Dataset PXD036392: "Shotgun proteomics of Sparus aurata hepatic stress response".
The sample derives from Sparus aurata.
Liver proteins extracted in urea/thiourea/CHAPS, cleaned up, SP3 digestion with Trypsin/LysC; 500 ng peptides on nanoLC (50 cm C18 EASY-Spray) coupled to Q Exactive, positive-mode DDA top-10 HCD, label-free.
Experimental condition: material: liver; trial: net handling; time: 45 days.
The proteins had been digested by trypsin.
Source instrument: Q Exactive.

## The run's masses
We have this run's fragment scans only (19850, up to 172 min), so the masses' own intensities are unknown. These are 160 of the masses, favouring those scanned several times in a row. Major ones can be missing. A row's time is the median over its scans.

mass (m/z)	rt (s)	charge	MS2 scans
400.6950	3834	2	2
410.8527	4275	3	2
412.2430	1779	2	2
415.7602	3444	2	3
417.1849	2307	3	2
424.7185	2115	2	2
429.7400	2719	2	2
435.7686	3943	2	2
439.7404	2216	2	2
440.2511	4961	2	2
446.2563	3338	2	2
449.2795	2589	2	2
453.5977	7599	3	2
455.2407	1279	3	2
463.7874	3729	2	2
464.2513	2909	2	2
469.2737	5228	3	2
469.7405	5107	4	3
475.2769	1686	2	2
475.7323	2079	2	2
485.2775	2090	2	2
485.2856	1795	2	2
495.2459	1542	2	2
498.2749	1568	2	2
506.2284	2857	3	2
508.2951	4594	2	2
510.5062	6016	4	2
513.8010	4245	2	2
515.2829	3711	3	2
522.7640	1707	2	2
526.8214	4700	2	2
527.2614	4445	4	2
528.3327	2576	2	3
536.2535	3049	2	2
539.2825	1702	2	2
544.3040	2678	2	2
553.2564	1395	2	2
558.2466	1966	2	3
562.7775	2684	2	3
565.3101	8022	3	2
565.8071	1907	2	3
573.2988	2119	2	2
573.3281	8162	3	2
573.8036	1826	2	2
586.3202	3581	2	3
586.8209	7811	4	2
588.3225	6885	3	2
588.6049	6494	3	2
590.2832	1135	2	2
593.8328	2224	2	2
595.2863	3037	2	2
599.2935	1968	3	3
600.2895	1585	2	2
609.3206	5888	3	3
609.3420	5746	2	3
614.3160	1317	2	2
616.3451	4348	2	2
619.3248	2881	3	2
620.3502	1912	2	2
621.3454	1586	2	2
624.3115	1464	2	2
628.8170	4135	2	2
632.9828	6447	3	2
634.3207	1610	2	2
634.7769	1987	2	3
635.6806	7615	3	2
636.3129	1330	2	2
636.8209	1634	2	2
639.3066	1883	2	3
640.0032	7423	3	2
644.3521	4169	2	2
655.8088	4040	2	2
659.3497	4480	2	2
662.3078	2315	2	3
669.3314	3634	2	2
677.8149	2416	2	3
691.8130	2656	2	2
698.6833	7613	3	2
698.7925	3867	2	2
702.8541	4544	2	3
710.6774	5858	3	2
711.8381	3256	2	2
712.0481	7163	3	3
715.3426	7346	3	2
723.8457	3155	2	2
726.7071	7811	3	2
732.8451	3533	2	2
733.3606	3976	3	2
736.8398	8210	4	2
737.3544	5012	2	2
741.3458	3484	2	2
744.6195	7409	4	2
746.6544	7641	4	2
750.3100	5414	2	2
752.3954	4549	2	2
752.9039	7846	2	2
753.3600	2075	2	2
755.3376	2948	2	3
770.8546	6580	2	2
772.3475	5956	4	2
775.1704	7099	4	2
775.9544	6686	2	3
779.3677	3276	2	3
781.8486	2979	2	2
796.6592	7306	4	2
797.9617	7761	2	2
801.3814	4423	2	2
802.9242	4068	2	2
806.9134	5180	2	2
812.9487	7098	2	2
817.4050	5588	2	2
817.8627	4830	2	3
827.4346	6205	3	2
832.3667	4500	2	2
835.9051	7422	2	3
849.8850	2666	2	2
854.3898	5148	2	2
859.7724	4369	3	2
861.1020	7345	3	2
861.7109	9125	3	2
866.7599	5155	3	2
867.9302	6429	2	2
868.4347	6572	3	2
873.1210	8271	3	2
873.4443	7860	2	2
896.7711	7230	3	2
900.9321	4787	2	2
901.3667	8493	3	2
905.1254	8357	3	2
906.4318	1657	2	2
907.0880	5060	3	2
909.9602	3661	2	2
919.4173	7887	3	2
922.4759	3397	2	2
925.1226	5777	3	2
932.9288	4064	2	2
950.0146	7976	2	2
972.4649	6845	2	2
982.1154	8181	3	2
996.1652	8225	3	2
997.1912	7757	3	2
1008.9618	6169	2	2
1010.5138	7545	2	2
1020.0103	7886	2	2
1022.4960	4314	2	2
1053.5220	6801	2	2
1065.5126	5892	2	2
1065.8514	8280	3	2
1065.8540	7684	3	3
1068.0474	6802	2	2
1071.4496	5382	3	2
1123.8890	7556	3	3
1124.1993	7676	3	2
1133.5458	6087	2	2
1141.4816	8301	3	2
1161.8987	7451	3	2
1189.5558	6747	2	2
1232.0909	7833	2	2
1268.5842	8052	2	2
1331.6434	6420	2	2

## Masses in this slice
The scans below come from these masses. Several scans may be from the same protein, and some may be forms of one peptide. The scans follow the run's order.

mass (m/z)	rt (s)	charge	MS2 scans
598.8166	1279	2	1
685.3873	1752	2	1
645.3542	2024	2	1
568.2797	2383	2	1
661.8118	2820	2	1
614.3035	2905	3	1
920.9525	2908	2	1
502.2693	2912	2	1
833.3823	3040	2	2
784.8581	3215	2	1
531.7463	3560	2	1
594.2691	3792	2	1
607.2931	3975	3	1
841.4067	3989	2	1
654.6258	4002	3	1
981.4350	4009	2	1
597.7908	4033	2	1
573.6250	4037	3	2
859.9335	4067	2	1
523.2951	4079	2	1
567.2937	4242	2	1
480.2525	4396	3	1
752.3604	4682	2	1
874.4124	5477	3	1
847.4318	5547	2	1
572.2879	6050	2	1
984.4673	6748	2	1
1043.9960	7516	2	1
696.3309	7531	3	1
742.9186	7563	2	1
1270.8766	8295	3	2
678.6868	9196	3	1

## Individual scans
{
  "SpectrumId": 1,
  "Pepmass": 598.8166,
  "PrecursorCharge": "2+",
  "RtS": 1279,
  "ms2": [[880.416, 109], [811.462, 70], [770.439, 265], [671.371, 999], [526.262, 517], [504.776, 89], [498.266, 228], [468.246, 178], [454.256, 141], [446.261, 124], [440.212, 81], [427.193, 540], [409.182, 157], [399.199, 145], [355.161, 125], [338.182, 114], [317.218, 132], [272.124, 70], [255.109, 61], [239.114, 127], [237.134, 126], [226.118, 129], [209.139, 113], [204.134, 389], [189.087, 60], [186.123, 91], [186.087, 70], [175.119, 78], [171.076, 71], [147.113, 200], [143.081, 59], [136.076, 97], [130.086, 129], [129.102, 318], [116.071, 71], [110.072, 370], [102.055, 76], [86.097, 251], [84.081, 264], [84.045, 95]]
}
Sequence: STTHVPQELGK
Est. probability: 0.99
From: CAAX prenyl protease (ZMPSTE24, A0A671TXU1)
Ion assignments:
ion	m/z
y6	671.37
b4	427.19
b5	526.26
y2	204.13
immonium H	110.07
y1-H2O	129.10
y7	770.44
immonium K-NH3	84.08
immonium L/I	86.10
a5	498.27
y1	147.11
int(PQEL)	468.25
b4-H2O	409.18
a4	399.20
y8^2	454.26
y3	317.22
y1-NH3	130.09
int(PQ)	226.12
int(TH)	239.11
int(HV)	237.13
int(PQE)	355.16
y4	446.26
int(THV)	338.18
int(HV-CO)	209.14
b8	880.42
immonium E-H2O	84.05
y2-H2O	186.12
y9^2	504.78
immonium E	102.06
b2-H2O	171.08
b3-H2O	272.12
b2	189.09

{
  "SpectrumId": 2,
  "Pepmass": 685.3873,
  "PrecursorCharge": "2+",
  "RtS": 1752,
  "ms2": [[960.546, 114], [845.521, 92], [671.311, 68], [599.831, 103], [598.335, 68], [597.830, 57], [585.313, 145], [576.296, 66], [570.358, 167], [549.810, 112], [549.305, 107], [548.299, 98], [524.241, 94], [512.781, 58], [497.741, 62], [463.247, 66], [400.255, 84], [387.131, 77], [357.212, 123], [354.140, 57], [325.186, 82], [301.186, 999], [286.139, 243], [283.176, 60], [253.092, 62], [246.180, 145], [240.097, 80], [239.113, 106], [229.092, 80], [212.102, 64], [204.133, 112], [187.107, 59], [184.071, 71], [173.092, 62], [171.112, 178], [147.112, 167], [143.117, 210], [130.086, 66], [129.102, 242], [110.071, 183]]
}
Sequence: AVTHDFKPNIVK picked at isotope +1
Est. probability: 0.99
From: Beta-ureidopropionase (UPB1, A0A671XIF1)
Ion assignments:
ion	m/z
y1-H2O	129.10
a2	143.12
immonium H	110.07
b2	171.11
y5	570.36
y1	147.11
y2	246.18
y8	960.55
y9^2 M+1	549.81
y9^2	549.31
y10^2	599.83
b5	524.24
y7	845.52
int(PNI)	325.19
b6	671.31
y1-NH3	130.09
int(THD)	354.14

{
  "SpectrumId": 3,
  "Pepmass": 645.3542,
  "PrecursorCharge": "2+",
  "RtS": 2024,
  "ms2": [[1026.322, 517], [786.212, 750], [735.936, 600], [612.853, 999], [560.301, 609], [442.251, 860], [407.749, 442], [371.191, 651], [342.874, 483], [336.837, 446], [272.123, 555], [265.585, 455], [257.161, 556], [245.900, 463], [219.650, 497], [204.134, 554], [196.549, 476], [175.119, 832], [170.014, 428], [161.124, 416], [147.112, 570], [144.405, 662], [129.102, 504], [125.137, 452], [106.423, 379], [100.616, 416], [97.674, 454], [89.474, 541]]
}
Sequence: unidentified

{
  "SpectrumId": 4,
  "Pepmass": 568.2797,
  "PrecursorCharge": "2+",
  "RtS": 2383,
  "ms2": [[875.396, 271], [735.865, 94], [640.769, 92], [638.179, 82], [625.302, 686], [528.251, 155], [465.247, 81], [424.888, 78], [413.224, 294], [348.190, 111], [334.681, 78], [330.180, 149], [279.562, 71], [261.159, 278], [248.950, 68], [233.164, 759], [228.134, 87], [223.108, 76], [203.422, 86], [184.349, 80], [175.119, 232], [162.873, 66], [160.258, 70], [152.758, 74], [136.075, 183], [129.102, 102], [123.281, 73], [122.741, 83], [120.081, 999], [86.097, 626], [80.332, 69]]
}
Sequence: LFSYPDTHR
Est. probability: 0.99
From: Catalase (CAT, M9P0A8)
Ion assignments:
ion	m/z
immonium F	120.08
a2	233.16
y5	625.30
immonium L/I	86.10
y3	413.22
b2	261.16
y7	875.40
y1	175.12
immonium Y	136.08
y4	528.25
b3-H2O	330.18
b3	348.19

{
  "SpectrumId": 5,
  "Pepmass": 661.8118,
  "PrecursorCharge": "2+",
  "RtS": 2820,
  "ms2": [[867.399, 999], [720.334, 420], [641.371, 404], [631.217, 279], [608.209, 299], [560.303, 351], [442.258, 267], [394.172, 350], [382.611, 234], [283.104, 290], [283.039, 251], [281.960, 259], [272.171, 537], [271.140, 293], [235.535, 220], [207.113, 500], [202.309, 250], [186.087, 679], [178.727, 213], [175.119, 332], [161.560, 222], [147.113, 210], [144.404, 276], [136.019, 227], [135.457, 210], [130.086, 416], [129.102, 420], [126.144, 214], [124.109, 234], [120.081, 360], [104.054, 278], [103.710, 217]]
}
Sequence: GQNGVFC[Carbamidomethyl]GGADIK
Est. probability: 0.90
From: Peroxisomal bifunctional enzyme (EHHADH, A0A671Z256)
Ion assignments:
ion	m/z
y8	867.40
b2	186.09
y1-H2O	129.10
y7	720.33
y1-NH3	130.09
immonium F	120.08
y6	560.30
int(NGV)	271.14
b3-NH3	283.10
y1	147.11

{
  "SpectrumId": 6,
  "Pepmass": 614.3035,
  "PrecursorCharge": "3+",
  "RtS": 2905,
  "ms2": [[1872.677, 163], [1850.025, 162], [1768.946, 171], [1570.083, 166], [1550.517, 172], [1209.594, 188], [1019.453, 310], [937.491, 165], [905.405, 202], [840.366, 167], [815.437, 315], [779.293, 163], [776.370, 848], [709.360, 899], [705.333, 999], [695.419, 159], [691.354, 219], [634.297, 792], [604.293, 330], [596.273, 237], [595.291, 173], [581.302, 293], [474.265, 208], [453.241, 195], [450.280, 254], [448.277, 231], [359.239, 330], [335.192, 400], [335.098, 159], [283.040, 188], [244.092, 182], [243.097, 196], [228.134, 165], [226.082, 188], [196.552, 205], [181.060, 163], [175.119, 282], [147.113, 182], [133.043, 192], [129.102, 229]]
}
Sequence: LTHTGAQINEAAC[Carbamidomethyl]DLAR
Est. probability: 0.99
From: Betaine homocysteine methyltransferase 6 (BHMT6, A0A0A6YZ07)
Ion assignments:
ion	m/z
y6	705.33
b7	709.36
y7	776.37
y5	634.30
y3	359.24
y9	1019.45
b6	581.30
y1	175.12
b7-H2O	691.35
y4	474.27
y8	905.41
b4	453.24
immonium C(cam)	133.04
int(NE-H2O)	226.08
int(NE)	244.09
int(IN)	228.13

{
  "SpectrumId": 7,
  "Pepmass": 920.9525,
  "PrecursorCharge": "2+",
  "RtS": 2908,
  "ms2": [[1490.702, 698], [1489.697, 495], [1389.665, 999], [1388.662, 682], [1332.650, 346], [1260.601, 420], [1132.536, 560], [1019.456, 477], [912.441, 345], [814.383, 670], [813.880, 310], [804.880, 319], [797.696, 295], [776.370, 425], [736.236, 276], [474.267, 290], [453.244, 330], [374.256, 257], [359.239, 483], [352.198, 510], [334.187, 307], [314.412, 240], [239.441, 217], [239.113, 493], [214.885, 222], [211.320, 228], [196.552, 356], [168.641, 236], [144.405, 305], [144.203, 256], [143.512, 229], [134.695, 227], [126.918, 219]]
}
The same neutral mass as scan 6, in a different charge state and at about the same time. Shared peaks include that scan's b4, y3, y4, y7 and y9.
Sequence: LTHTGAQINEAAC[Carbamidomethyl]DLAR
Est. probability: 0.99
From: Betaine homocysteine methyltransferase 6 (BHMT6, A0A0A6YZ07)
Ion assignments:
ion	m/z
y13 M+1	1389.67
y14 M+1	1490.70
y13	1388.66
y10	1132.54
b3	352.20
y14	1489.70
int(TH)	239.11
y3	359.24
y9	1019.46
y7	776.37
y11	1260.60
parent-NH3^2	912.44
b4	453.24
y15-H2O^2	804.88
y15^2	813.88
b3-H2O	334.19
y4	474.27

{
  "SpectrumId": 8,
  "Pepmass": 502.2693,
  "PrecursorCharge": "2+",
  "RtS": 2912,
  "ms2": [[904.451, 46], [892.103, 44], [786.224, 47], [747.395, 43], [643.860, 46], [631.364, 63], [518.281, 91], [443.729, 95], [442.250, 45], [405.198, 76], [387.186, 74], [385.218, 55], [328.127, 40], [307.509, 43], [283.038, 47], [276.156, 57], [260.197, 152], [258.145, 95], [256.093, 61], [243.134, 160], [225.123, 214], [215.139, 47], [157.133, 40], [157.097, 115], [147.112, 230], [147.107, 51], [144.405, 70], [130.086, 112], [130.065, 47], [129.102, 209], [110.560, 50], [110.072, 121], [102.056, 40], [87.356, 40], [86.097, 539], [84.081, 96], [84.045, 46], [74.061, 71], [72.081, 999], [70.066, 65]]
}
Sequence: VGTDILEEK
Est. probability: 0.99
From: Elongation factor 1-beta (EEF1B2, A0A671YXD7)
Ion assignments:
ion	m/z
immonium V	72.08
immonium L/I	86.10
y1	147.11
int(LE-H2O)	225.12
a2	129.10
int(LE)	243.13
b2	157.10
y1-NH3	130.09
immonium K-NH3	84.08
b3	258.15
y8-H2O^2	443.73
y4	518.28
y3	405.20
y3-H2O	387.19
immonium T	74.06
y5	631.36
y2	276.16
int(LE-CO)	215.14
immonium E-H2O	84.05
immonium E	102.06

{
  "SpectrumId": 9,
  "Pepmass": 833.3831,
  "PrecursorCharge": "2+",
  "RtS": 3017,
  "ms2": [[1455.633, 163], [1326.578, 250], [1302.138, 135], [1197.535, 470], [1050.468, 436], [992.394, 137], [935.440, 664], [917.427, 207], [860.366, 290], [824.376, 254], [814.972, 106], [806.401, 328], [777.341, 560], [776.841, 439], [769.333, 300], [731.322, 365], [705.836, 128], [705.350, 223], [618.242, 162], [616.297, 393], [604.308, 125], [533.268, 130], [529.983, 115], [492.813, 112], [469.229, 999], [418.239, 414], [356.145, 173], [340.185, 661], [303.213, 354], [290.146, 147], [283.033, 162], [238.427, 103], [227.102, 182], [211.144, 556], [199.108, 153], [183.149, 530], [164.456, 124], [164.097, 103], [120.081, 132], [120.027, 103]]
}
Sequence: LN[Deamidated]EPFEETTADDRK
Est. probability: 0.95
From: Cellular retinoic acid-binding protein 1 (fabp4a, A0A671U0W9)
Ion assignments:
ion	m/z
y8	935.44
y13^2 M+1	777.34
y13^2	776.84
y3	418.24
b6	731.32
y2	303.21
y7	806.40
b7	860.37
parent-H2O^2	824.38
y6	705.35
y8-H2O	917.43
immonium F	120.08
y4	533.27
y5	604.31

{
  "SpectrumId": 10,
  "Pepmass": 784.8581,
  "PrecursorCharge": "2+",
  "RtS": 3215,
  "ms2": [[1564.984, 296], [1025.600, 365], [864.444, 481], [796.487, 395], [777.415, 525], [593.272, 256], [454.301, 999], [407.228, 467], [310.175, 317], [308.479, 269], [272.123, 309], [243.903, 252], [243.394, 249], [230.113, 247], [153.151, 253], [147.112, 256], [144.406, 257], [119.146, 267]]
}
Sequence: SPSC[Carbamidomethyl]C[Carbamidomethyl]LSPVSSPYK
Est. probability: 0.90
From: Exopolyphosphatase PRUNE1-like (LOC115577664, A0A671URM8)
Ion assignments:
ion	m/z
y7	777.42
y8	864.44
y3	407.23
y2	310.18
b3	272.12
y1	147.11

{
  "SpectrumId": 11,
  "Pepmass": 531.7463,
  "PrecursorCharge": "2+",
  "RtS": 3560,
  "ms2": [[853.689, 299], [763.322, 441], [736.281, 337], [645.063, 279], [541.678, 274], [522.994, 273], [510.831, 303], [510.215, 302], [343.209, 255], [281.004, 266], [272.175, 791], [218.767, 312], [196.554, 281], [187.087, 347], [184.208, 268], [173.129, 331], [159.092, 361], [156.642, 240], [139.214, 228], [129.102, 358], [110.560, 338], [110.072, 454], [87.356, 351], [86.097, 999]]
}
Sequence: WIC[Carbamidomethyl]EMAPR
Est. probability: 0.90
From: C-type lectin domain family 4 member M-like (LOC115566269, A0A671U7I0)
Ion assignments:
ion	m/z
immonium L/I	86.10
y2	272.18
y6	763.32
immonium W	159.09
y3	343.21

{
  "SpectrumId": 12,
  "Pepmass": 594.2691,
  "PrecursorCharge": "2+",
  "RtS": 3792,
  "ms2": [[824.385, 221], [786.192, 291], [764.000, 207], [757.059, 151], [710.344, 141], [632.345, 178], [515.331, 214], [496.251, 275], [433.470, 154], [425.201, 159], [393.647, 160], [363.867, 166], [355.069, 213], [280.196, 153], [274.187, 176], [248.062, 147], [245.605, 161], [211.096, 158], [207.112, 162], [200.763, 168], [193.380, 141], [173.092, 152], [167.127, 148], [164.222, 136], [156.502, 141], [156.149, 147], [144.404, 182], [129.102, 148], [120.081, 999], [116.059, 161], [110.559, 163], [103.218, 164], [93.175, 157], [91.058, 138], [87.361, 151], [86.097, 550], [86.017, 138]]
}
Sequence: ESFNDVSSFR
Est. probability: 0.90
From: EBNA1 binding protein 2 (EBNA1BP2, A0A671XT71)
Ion assignments:
ion	m/z
immonium F	120.08
y4	496.25
y7	824.39
y6	710.34

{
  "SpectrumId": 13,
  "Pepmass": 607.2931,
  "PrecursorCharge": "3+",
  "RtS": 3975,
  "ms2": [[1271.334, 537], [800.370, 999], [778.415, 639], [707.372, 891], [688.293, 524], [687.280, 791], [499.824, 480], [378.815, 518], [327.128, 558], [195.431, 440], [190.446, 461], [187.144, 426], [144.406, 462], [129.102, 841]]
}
Sequence: SNAHYNLQNAFNVAEK
Est. probability: 0.90
From: Spectrin beta chain (SPTBN2, A0A671YL93)
Ion assignments:
ion	m/z
b7	800.37
y6	707.37
y1-H2O	129.10
b6	687.28
y7	778.42

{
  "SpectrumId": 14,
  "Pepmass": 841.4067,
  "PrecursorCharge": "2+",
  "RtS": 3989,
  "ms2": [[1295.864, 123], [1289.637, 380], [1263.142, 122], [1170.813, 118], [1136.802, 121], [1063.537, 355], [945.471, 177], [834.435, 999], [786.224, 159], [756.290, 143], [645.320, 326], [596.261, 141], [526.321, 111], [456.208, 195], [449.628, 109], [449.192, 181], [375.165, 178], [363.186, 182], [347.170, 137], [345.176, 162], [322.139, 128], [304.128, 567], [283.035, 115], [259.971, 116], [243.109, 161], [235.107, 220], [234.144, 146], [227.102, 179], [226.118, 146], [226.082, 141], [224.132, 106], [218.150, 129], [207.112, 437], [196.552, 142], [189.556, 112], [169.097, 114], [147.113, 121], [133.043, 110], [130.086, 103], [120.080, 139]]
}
Sequence: SFSAPETQPQFVESK
Est. probability: 0.99
From: Catalase (CAT, M9P0A8)
Ion assignments:
ion	m/z
y7	834.44
b3-H2O	304.13
a2	207.11
y11	1289.64
y9	1063.54
y11^2	645.32
b2	235.11
int(PETQ)	456.21
y3	363.19
int(PE)	227.10
b4-H2O	375.17
y8-NH3	945.47
y3-H2O	345.18
y2	234.14
int(QP)	226.12
immonium F	120.08
b3	322.14
y1	147.11
int(AP)	169.10
y1-NH3	130.09

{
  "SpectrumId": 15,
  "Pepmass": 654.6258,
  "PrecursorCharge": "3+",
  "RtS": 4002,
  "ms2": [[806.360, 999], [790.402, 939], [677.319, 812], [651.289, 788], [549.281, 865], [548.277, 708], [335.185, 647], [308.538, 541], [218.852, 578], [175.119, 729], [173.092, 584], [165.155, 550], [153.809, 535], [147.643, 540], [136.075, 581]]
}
Sequence: HPWTEFAESAEEGNTTR
Est. probability: 0.90
From: Beta-ureidopropionase (UPB1, A0A671XIF1)
Ion assignments:
ion	m/z
y7	806.36
y6	677.32
b5	651.29
y1	175.12
y5	548.28

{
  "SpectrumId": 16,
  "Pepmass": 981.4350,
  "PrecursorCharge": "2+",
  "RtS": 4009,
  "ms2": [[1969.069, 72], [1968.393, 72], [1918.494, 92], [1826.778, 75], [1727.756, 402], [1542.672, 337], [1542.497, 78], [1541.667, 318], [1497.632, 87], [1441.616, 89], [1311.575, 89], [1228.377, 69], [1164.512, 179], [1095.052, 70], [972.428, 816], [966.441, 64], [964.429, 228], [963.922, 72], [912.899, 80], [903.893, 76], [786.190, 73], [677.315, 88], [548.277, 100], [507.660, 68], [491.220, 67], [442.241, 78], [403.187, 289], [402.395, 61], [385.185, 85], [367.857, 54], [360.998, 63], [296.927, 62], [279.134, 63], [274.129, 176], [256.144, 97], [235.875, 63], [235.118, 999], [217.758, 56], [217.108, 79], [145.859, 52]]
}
Sequence: HPWTEFAESAEEGNTTR
Est. probability: 0.99
From: Beta-ureidopropionase (UPB1, A0A671XIF1)
Ion assignments:
ion	m/z
b2	235.12
parent-H2O^2	972.43
y15	1727.76
y14 M+1	1542.67
y14	1541.67
b3-H2O	403.19
y9	964.43
y11	1164.51
y5	548.28
y12	1311.58
y6	677.32
int(PWT)	385.19
y16^2	912.90
b2-H2O	217.11
y16-H2O^2	903.89

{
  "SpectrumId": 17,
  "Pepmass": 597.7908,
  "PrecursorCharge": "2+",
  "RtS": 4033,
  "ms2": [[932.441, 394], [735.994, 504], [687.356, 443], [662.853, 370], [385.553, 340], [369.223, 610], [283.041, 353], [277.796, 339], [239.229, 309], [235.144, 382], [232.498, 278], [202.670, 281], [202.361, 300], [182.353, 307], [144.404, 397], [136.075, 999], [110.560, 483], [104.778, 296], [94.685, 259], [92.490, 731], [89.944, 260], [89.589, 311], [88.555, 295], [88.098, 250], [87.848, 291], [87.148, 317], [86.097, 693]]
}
Sequence: VYNMGFNPPR
Est. probability: 0.90
From: GTP:AMP phosphotransferase AK3, mitochondrial (AK4, A0A671VDT3)
Ion assignments:
ion	m/z
immonium Y	136.08
y3	369.22
y6	687.36
y8	932.44
a2	235.14

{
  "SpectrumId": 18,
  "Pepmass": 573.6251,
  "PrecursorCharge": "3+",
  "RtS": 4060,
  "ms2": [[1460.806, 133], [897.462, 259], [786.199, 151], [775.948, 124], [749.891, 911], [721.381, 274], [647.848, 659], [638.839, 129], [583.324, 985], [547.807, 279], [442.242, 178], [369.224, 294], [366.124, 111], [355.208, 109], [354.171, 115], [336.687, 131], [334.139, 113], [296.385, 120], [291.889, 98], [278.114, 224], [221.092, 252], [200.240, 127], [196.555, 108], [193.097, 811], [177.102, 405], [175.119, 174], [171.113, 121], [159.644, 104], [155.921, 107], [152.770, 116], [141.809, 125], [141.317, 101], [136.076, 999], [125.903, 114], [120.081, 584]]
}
Sequence: GYGFEAAQEQLRPPR
Est. probability: 0.99
From: Beta-ureidopropionase (UPB1, A0A671XIF1)
Ion assignments:
ion	m/z
immonium Y	136.08
y10^2	583.32
y13^2	749.89
a2	193.10
y11^2	647.85
immonium F	120.08
y3	369.22
y9^2	547.81
y12^2	721.38
b2	221.09
b3	278.11
y1	175.12
y11-H2O^2	638.84
int(GFE)	334.14

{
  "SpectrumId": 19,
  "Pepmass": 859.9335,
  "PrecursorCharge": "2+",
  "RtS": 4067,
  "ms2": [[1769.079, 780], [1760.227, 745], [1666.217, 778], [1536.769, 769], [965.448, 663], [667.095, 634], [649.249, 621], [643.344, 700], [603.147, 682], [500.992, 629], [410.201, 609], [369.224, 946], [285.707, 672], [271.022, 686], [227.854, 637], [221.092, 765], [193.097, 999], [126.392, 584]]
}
Sequence: GYGFEAAQEQLRPPR
Est. probability: 0.60
From: Beta-ureidopropionase (UPB1, A0A671XIF1), if the peptide is right
Ion assignments:
ion	m/z
a2	193.10
y3	369.22
b2	221.09

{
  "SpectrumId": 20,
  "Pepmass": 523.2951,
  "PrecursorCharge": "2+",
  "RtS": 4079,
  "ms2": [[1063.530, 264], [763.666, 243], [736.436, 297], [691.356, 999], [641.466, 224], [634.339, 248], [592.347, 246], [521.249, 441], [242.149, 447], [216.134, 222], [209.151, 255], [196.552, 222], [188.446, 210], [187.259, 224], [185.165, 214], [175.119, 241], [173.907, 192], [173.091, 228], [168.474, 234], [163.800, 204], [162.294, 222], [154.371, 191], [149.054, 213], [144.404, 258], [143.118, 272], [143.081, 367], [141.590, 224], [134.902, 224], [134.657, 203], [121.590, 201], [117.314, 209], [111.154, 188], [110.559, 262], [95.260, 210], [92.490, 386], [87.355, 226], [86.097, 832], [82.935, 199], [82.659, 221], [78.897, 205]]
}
Sequence: AAVIGLGTMGR
Est. probability: 0.99
From: Peroxisomal bifunctional enzyme (EHHADH, A0A671Z256)
Ion assignments:
ion	m/z
y7	691.36
immonium L/I	86.10
b3	242.15
y5	521.25
b2	143.08
y6	634.34
y1	175.12

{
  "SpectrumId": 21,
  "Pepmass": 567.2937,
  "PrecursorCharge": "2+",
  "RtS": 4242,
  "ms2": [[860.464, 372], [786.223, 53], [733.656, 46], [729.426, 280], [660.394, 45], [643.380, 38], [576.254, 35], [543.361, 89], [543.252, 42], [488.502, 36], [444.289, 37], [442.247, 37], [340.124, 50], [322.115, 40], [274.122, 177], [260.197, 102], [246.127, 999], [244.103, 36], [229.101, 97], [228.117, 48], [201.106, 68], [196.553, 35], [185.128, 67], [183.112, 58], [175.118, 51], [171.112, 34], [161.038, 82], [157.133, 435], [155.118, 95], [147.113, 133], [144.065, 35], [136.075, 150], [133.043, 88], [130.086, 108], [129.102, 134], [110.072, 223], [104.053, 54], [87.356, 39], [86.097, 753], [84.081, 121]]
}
Sequence: C[Carbamidomethyl]IMGEVVAVR
Est. probability: 0.99
From: Cellular retinoic acid-binding protein 1 (fabp4a, A0A671U0W9)
Ion assignments:
ion	m/z
a2	246.13
immonium L/I	86.10
y8	860.46
y7	729.43
b2	274.12
y5	543.36
a1	133.04
immonium M	104.05
y1	175.12
y4	444.29
int(VA)	171.11

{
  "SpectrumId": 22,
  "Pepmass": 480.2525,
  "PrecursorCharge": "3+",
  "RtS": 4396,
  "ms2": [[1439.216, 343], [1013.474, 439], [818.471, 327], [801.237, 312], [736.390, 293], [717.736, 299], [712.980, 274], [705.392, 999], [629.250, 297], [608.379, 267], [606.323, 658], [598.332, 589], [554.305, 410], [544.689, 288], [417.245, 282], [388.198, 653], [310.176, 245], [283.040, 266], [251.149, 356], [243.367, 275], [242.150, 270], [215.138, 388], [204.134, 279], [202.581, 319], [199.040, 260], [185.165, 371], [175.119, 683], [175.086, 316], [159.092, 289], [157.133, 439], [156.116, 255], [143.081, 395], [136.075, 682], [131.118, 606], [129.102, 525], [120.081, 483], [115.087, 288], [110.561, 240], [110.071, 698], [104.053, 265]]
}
Sequence: LQALDTGWHELR
Est. probability: 0.80
From: Spectrin beta chain (SPTBN2, A0A671YL93), if the peptide is right
Ion assignments:
ion	m/z
immonium H	110.07
y1	175.12
y8	1013.47
y4	554.31
immonium W	159.09
y3	417.25
b2	242.15

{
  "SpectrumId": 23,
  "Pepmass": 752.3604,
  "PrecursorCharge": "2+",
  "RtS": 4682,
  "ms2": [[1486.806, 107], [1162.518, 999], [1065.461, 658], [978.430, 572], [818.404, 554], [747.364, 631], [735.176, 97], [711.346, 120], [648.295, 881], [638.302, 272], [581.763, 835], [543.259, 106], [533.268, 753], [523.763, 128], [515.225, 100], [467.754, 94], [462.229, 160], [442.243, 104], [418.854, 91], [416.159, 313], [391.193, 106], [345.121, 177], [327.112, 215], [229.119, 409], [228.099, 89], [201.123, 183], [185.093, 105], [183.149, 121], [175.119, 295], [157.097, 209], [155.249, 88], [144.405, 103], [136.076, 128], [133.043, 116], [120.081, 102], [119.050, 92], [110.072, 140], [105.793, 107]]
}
Sequence: LDLPSC[Carbamidomethyl]AVDAASER
Est. probability: 0.99
From: Beta-ureidopropionase (UPB1, A0A671XIF1)
Ion assignments:
ion	m/z
y11	1162.52
y6	648.30
y11^2	581.76
y5	533.27
y10	1065.46
y7	747.36
y9	978.43
y8	818.40
b2	229.12
int(PSC[Carbamidomethyl]A)	416.16
y1	175.12
y12^2	638.30
int(PSC[Carbamidomethyl]-H2O)	327.11
int(PS-CO)	157.10
a2	201.12
int(PSC[Carbamidomethyl])	345.12
y4	462.23
immonium C(cam)	133.04
y3	391.19
int(PS)	185.09
int(PSC[Carbamidomethyl]AV)	515.23

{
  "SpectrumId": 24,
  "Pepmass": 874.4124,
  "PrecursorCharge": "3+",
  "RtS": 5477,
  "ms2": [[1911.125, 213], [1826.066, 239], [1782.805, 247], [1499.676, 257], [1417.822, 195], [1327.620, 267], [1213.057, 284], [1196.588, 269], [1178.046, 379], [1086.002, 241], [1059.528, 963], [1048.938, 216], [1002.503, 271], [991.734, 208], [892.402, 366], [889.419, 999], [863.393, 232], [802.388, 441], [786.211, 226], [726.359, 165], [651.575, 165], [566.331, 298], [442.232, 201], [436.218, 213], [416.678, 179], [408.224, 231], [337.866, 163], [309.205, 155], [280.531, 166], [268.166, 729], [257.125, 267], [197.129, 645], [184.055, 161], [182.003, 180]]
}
Sequence: PVAANLC[Carbamidomethyl]IGPEGDMHGISPAEC[Carbamidomethyl]AVR
Est. probability: 0.99
From: Betaine homocysteine methyltransferase 6 (BHMT6, A0A0A6YZ07)
Ion assignments:
ion	m/z
y8	889.42
y10	1059.53
b3	268.17
b2	197.13
y7	802.39
b6	566.33
y23^2	1213.06
y9	1002.50
y11	1196.59
int(AAN)	257.13
y12	1327.62
y14	1499.68
y17	1782.81
y16^2	863.39
b5-NH3	436.22
b7	726.36

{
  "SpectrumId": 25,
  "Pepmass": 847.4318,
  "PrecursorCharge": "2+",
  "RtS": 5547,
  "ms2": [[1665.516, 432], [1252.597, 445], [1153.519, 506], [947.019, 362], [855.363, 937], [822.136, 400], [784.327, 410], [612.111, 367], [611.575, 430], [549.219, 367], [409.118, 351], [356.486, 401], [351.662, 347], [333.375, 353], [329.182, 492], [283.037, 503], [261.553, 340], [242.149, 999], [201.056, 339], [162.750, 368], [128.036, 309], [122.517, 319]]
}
Sequence: GALVTVGQLAC[Carbamidomethyl]YDQAK
Est. probability: 0.90
From: Mitochondrial dicarboxylate carrier (SLC25A10, A0A671YT61)
Ion assignments:
ion	m/z
b3	242.15
y7	855.36
y10	1153.52
y3-NH3	329.18
y11	1252.60
y6	784.33

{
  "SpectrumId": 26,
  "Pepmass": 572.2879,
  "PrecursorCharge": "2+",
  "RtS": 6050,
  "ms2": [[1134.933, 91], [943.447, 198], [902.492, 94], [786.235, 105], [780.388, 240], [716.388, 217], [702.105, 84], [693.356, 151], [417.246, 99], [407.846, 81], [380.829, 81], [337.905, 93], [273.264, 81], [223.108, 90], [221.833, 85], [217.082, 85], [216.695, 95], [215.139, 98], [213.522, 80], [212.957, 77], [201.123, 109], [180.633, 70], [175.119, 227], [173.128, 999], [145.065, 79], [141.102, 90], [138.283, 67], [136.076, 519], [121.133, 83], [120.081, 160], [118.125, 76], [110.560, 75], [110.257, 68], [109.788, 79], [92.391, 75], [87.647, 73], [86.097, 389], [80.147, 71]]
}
Sequence: SIYSEFLER
Est. probability: 0.99
From: 2-aminomuconic semialdehyde dehydrogenase (ALDH8A1, A0A671W9X5)
Ion assignments:
ion	m/z
a2	173.13
immonium Y	136.08
immonium L/I	86.10
y6	780.39
y1	175.12
y7	943.45
immonium F	120.08
y5	693.36
b2	201.12
y3	417.25
int(SE)	217.08

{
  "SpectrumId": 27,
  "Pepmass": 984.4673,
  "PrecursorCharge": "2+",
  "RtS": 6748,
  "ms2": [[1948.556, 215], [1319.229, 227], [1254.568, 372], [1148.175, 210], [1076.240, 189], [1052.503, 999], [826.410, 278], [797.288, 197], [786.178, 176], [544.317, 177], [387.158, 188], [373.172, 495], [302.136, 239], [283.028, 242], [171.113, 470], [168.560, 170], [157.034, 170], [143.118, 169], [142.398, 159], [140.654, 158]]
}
Sequence: AVSDVLESDPEFGFEQAK
Est. probability: 0.90
From: 4'-phosphopantetheine phosphatase (PANK4, A0A671U3F7)
Ion assignments:
ion	m/z
y9	1052.50
b4	373.17
b2	171.11
y11	1254.57
y7	826.41
int(VSD)	302.14
a2	143.12

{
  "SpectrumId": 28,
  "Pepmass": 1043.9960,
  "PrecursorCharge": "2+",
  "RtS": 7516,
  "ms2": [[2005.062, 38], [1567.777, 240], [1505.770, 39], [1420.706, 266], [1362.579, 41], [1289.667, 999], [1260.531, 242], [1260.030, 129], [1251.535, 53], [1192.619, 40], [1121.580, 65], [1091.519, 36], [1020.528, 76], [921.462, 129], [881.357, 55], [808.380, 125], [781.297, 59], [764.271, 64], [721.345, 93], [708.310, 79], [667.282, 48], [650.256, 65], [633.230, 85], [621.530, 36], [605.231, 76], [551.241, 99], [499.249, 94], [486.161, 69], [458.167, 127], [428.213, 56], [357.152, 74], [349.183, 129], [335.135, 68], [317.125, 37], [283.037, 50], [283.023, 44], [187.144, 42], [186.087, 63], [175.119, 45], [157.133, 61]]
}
Sequence: NANGYFMPATVISGISDSSR
Est. probability: 0.99
From: 2-aminomuconic semialdehyde dehydrogenase (ALDH8A1, A0A671W9X5)
Ion assignments:
ion	m/z
y13	1289.67
y14	1420.71
y15	1567.78
y3	349.18
y9	921.46
y8	808.38
y5	551.24
y7	721.35
y10	1020.53
b4	357.15
int(NGY)	335.14
y11	1121.58
b6-NH3	650.26
b2	186.09
b7-NH3	781.30
b6	667.28
y1	175.12
y12	1192.62

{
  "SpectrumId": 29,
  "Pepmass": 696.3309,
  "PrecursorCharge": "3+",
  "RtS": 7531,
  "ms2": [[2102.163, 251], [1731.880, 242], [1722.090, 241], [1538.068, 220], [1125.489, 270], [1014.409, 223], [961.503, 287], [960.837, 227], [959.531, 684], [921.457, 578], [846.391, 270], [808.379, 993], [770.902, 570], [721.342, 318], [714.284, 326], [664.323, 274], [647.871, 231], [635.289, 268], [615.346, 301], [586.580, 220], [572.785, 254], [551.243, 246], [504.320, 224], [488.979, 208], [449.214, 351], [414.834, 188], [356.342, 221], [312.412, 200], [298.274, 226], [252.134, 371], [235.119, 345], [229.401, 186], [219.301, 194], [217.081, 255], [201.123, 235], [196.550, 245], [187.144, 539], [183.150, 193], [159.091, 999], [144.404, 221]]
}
Same neutral mass as scan 28, in a different charge state and at about the same time. Shared peaks include scan 28's y5, y7, y8 and y9.
Sequence: NANGYFMPATVISGISDSSR
Est. probability: 0.90
From: 2-aminomuconic semialdehyde dehydrogenase (ALDH8A1, A0A671W9X5)
Ion assignments:
ion	m/z
y8	808.38
y9	921.46
y7	721.34
y6	664.32
y5	551.24

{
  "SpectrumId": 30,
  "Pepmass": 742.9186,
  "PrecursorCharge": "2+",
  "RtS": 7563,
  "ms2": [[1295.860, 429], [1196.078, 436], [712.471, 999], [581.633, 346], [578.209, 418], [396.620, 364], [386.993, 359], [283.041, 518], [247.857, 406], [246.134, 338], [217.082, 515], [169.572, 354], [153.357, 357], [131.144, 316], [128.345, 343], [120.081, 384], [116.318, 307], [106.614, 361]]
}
Sequence: SESLGDALPLIITR
Est. probability: 0.60
From: Heterochromatin protein 1-binding protein 3 (HP1BP3, A0A671YHR3), if the peptide is right
Ion assignments:
ion	m/z
y6	712.47
b2	217.08

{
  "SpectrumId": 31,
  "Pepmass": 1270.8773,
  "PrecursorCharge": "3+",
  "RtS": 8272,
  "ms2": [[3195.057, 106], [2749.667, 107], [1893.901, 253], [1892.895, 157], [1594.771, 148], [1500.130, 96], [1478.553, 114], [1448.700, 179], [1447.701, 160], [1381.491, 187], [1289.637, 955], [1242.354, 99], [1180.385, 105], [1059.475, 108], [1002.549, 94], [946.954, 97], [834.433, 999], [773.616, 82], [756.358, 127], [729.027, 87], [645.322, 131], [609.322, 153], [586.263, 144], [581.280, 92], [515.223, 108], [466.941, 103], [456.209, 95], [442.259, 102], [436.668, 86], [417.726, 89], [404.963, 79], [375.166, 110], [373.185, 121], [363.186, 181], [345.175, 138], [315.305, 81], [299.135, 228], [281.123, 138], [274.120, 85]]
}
Compared with scan 14, the neutral mass is about 2128.81 Da heavier. Shared peaks include scan 14's y3, y7, y11 and y11^2.
Sequence: DGPMC[Carbamidomethyl]MFDNQGGAPNYYPNSFSAPETQPQFVESK
Est. probability: 0.90
From: Catalase (CAT, M9P0A8)
Ion assignments:
ion	m/z
y7	834.43
y11	1289.64
y17 M+1	1893.90
int(PNS)	299.14
b13	1381.49
y3	363.19
y13 M+1	1448.70
y13	1447.70
y17	1892.90
y5	609.32
y14	1594.77
int(PNS-H2O)	281.12
y3-H2O	345.18
y11^2	645.32
int(PQF)	373.19
b14	1478.55
int(PNY)	375.17
y17^2	946.95
int(PETQ)	456.21

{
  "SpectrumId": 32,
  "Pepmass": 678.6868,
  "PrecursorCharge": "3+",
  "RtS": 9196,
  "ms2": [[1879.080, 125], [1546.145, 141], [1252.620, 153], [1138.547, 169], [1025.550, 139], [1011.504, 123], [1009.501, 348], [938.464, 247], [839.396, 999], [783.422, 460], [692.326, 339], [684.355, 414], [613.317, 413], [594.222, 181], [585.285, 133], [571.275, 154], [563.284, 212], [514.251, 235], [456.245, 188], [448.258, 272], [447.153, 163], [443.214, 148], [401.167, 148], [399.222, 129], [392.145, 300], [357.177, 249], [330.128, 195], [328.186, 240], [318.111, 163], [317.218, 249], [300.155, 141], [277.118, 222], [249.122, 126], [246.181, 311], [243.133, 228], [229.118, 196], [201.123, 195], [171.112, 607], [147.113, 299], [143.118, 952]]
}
Sequence: AVADVDLVIEAVFEDMAVK
Est. probability: 0.99
From: Peroxisomal bifunctional enzyme (EHHADH, A0A671Z256)
Ion assignments:
ion	m/z
y7	839.40
a2	143.12
b2	171.11
b8	783.42
b7	684.36
y9	1009.50
y6	692.33
y2	246.18
int(FED)	392.15
y1	147.11
y4	448.26
b4	357.18
y3	317.22
y8	938.46
int(VDL)	328.19
int(IE)	243.13
int(FE)	277.12
y5	563.28
int(DL)	229.12
int(DL-CO)	201.12
int(DVD)	330.13
b5	456.25
y10	1138.55
int(DMA)	318.11
int(EDMA)	447.15
b6	571.28
int(DVDL)	443.21
int(ADVD)	401.17
int(EAV)	300.16
b10	1025.55
int(FE-CO)	249.12

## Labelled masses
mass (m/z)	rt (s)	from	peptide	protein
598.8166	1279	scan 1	STTHVPQELGK	ZMPSTE24
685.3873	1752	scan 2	AVTHDFKPNIVK picked at isotope +1	UPB1
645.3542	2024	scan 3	not assigned	-
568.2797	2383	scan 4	LFSYPDTHR	CAT
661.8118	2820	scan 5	GQNGVFC[Carbamidomethyl]GGADIK	EHHADH
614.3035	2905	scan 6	LTHTGAQINEAAC[Carbamidomethyl]DLAR	BHMT6
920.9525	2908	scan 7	LTHTGAQINEAAC[Carbamidomethyl]DLAR	BHMT6
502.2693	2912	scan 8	VGTDILEEK	EEF1B2
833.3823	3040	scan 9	LN[Deamidated]EPFEETTADDRK	fabp4a
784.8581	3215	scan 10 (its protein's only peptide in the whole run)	SPSC[Carbamidomethyl]C[Carbamidomethyl]LSPVSSPYK	Exopolyphosphatase PRUNE1-like (A0A671URM8) (rests on one peptide)
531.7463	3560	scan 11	WIC[Carbamidomethyl]EMAPR	C-type lectin domain family 4 member M-like (A0A671U7I0)
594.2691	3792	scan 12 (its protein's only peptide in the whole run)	ESFNDVSSFR	EBNA1BP2 (rests on one peptide)
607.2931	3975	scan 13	SNAHYNLQNAFNVAEK	SPTBN2
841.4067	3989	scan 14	SFSAPETQPQFVESK	CAT
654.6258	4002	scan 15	HPWTEFAESAEEGNTTR	UPB1
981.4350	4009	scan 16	HPWTEFAESAEEGNTTR	UPB1
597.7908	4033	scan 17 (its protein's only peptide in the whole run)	VYNMGFNPPR	AK4 (rests on one peptide)
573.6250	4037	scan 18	GYGFEAAQEQLRPPR	UPB1
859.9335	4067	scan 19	GYGFEAAQEQLRPPR (uncertain)	UPB1, if the peptide is right
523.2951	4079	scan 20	AAVIGLGTMGR	EHHADH
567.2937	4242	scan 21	C[Carbamidomethyl]IMGEVVAVR	fabp4a
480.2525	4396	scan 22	LQALDTGWHELR (uncertain)	SPTBN2, if the peptide is right
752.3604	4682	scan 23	LDLPSC[Carbamidomethyl]AVDAASER	UPB1
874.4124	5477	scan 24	PVAANLC[Carbamidomethyl]IGPEGDMHGISPAEC[Carbamidomethyl]AVR	BHMT6
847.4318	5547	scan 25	GALVTVGQLAC[Carbamidomethyl]YDQAK	SLC25A10
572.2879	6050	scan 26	SIYSEFLER	ALDH8A1
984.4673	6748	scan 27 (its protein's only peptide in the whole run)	AVSDVLESDPEFGFEQAK	PANK4 (rests on one peptide)
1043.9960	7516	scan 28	NANGYFMPATVISGISDSSR	ALDH8A1
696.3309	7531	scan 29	NANGYFMPATVISGISDSSR	ALDH8A1
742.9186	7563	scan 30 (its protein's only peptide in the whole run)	SESLGDALPLIITR (uncertain)	HP1BP3, if the peptide is right (rests on one peptide)
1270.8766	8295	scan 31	DGPMC[Carbamidomethyl]MFDNQGGAPNYYPNSFSAPETQPQFVESK	CAT
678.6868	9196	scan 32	AVADVDLVIEAVFEDMAVK	EHHADH

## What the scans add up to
- Scans 2, 15, 16, 18 and 23: 4 peptides of Beta-ureidopropionase (UPB1, A0A671XIF1). These scans cover residues 37-50, 56-70, 133-149 and 371-382 of its 383 residues. Scan 19 may belong here too.
- Scans 4, 14 and 31: 3 peptides of Catalase (CAT, M9P0A8). These scans cover residues 355-363 and 389-422 of its 529 residues.
- Scans 5, 20 and 32: 3 peptides of Peroxisomal bifunctional enzyme (EHHADH, A0A671Z256). These scans cover residues 52-64, 299-309 and 367-385 of its 719 residues.
- Scans 6, 7 and 24: 2 peptides of Betaine homocysteine methyltransferase 6 (BHMT6, A0A0A6YZ07). These scans cover residues 85-101 and 173-197 of its 397 residues.
- Scans 9 and 21: 2 peptides of Cellular retinoic acid-binding protein 1 (fabp4a, A0A671U0W9). These scans cover residues 68-81 and 119-128 of its 134 residues.
- Scans 26, 28 and 29: 2 peptides of 2-aminomuconic semialdehyde dehydrogenase (ALDH8A1, A0A671W9X5). These scans cover residues 299-307 and 368-387 of its 488 residues.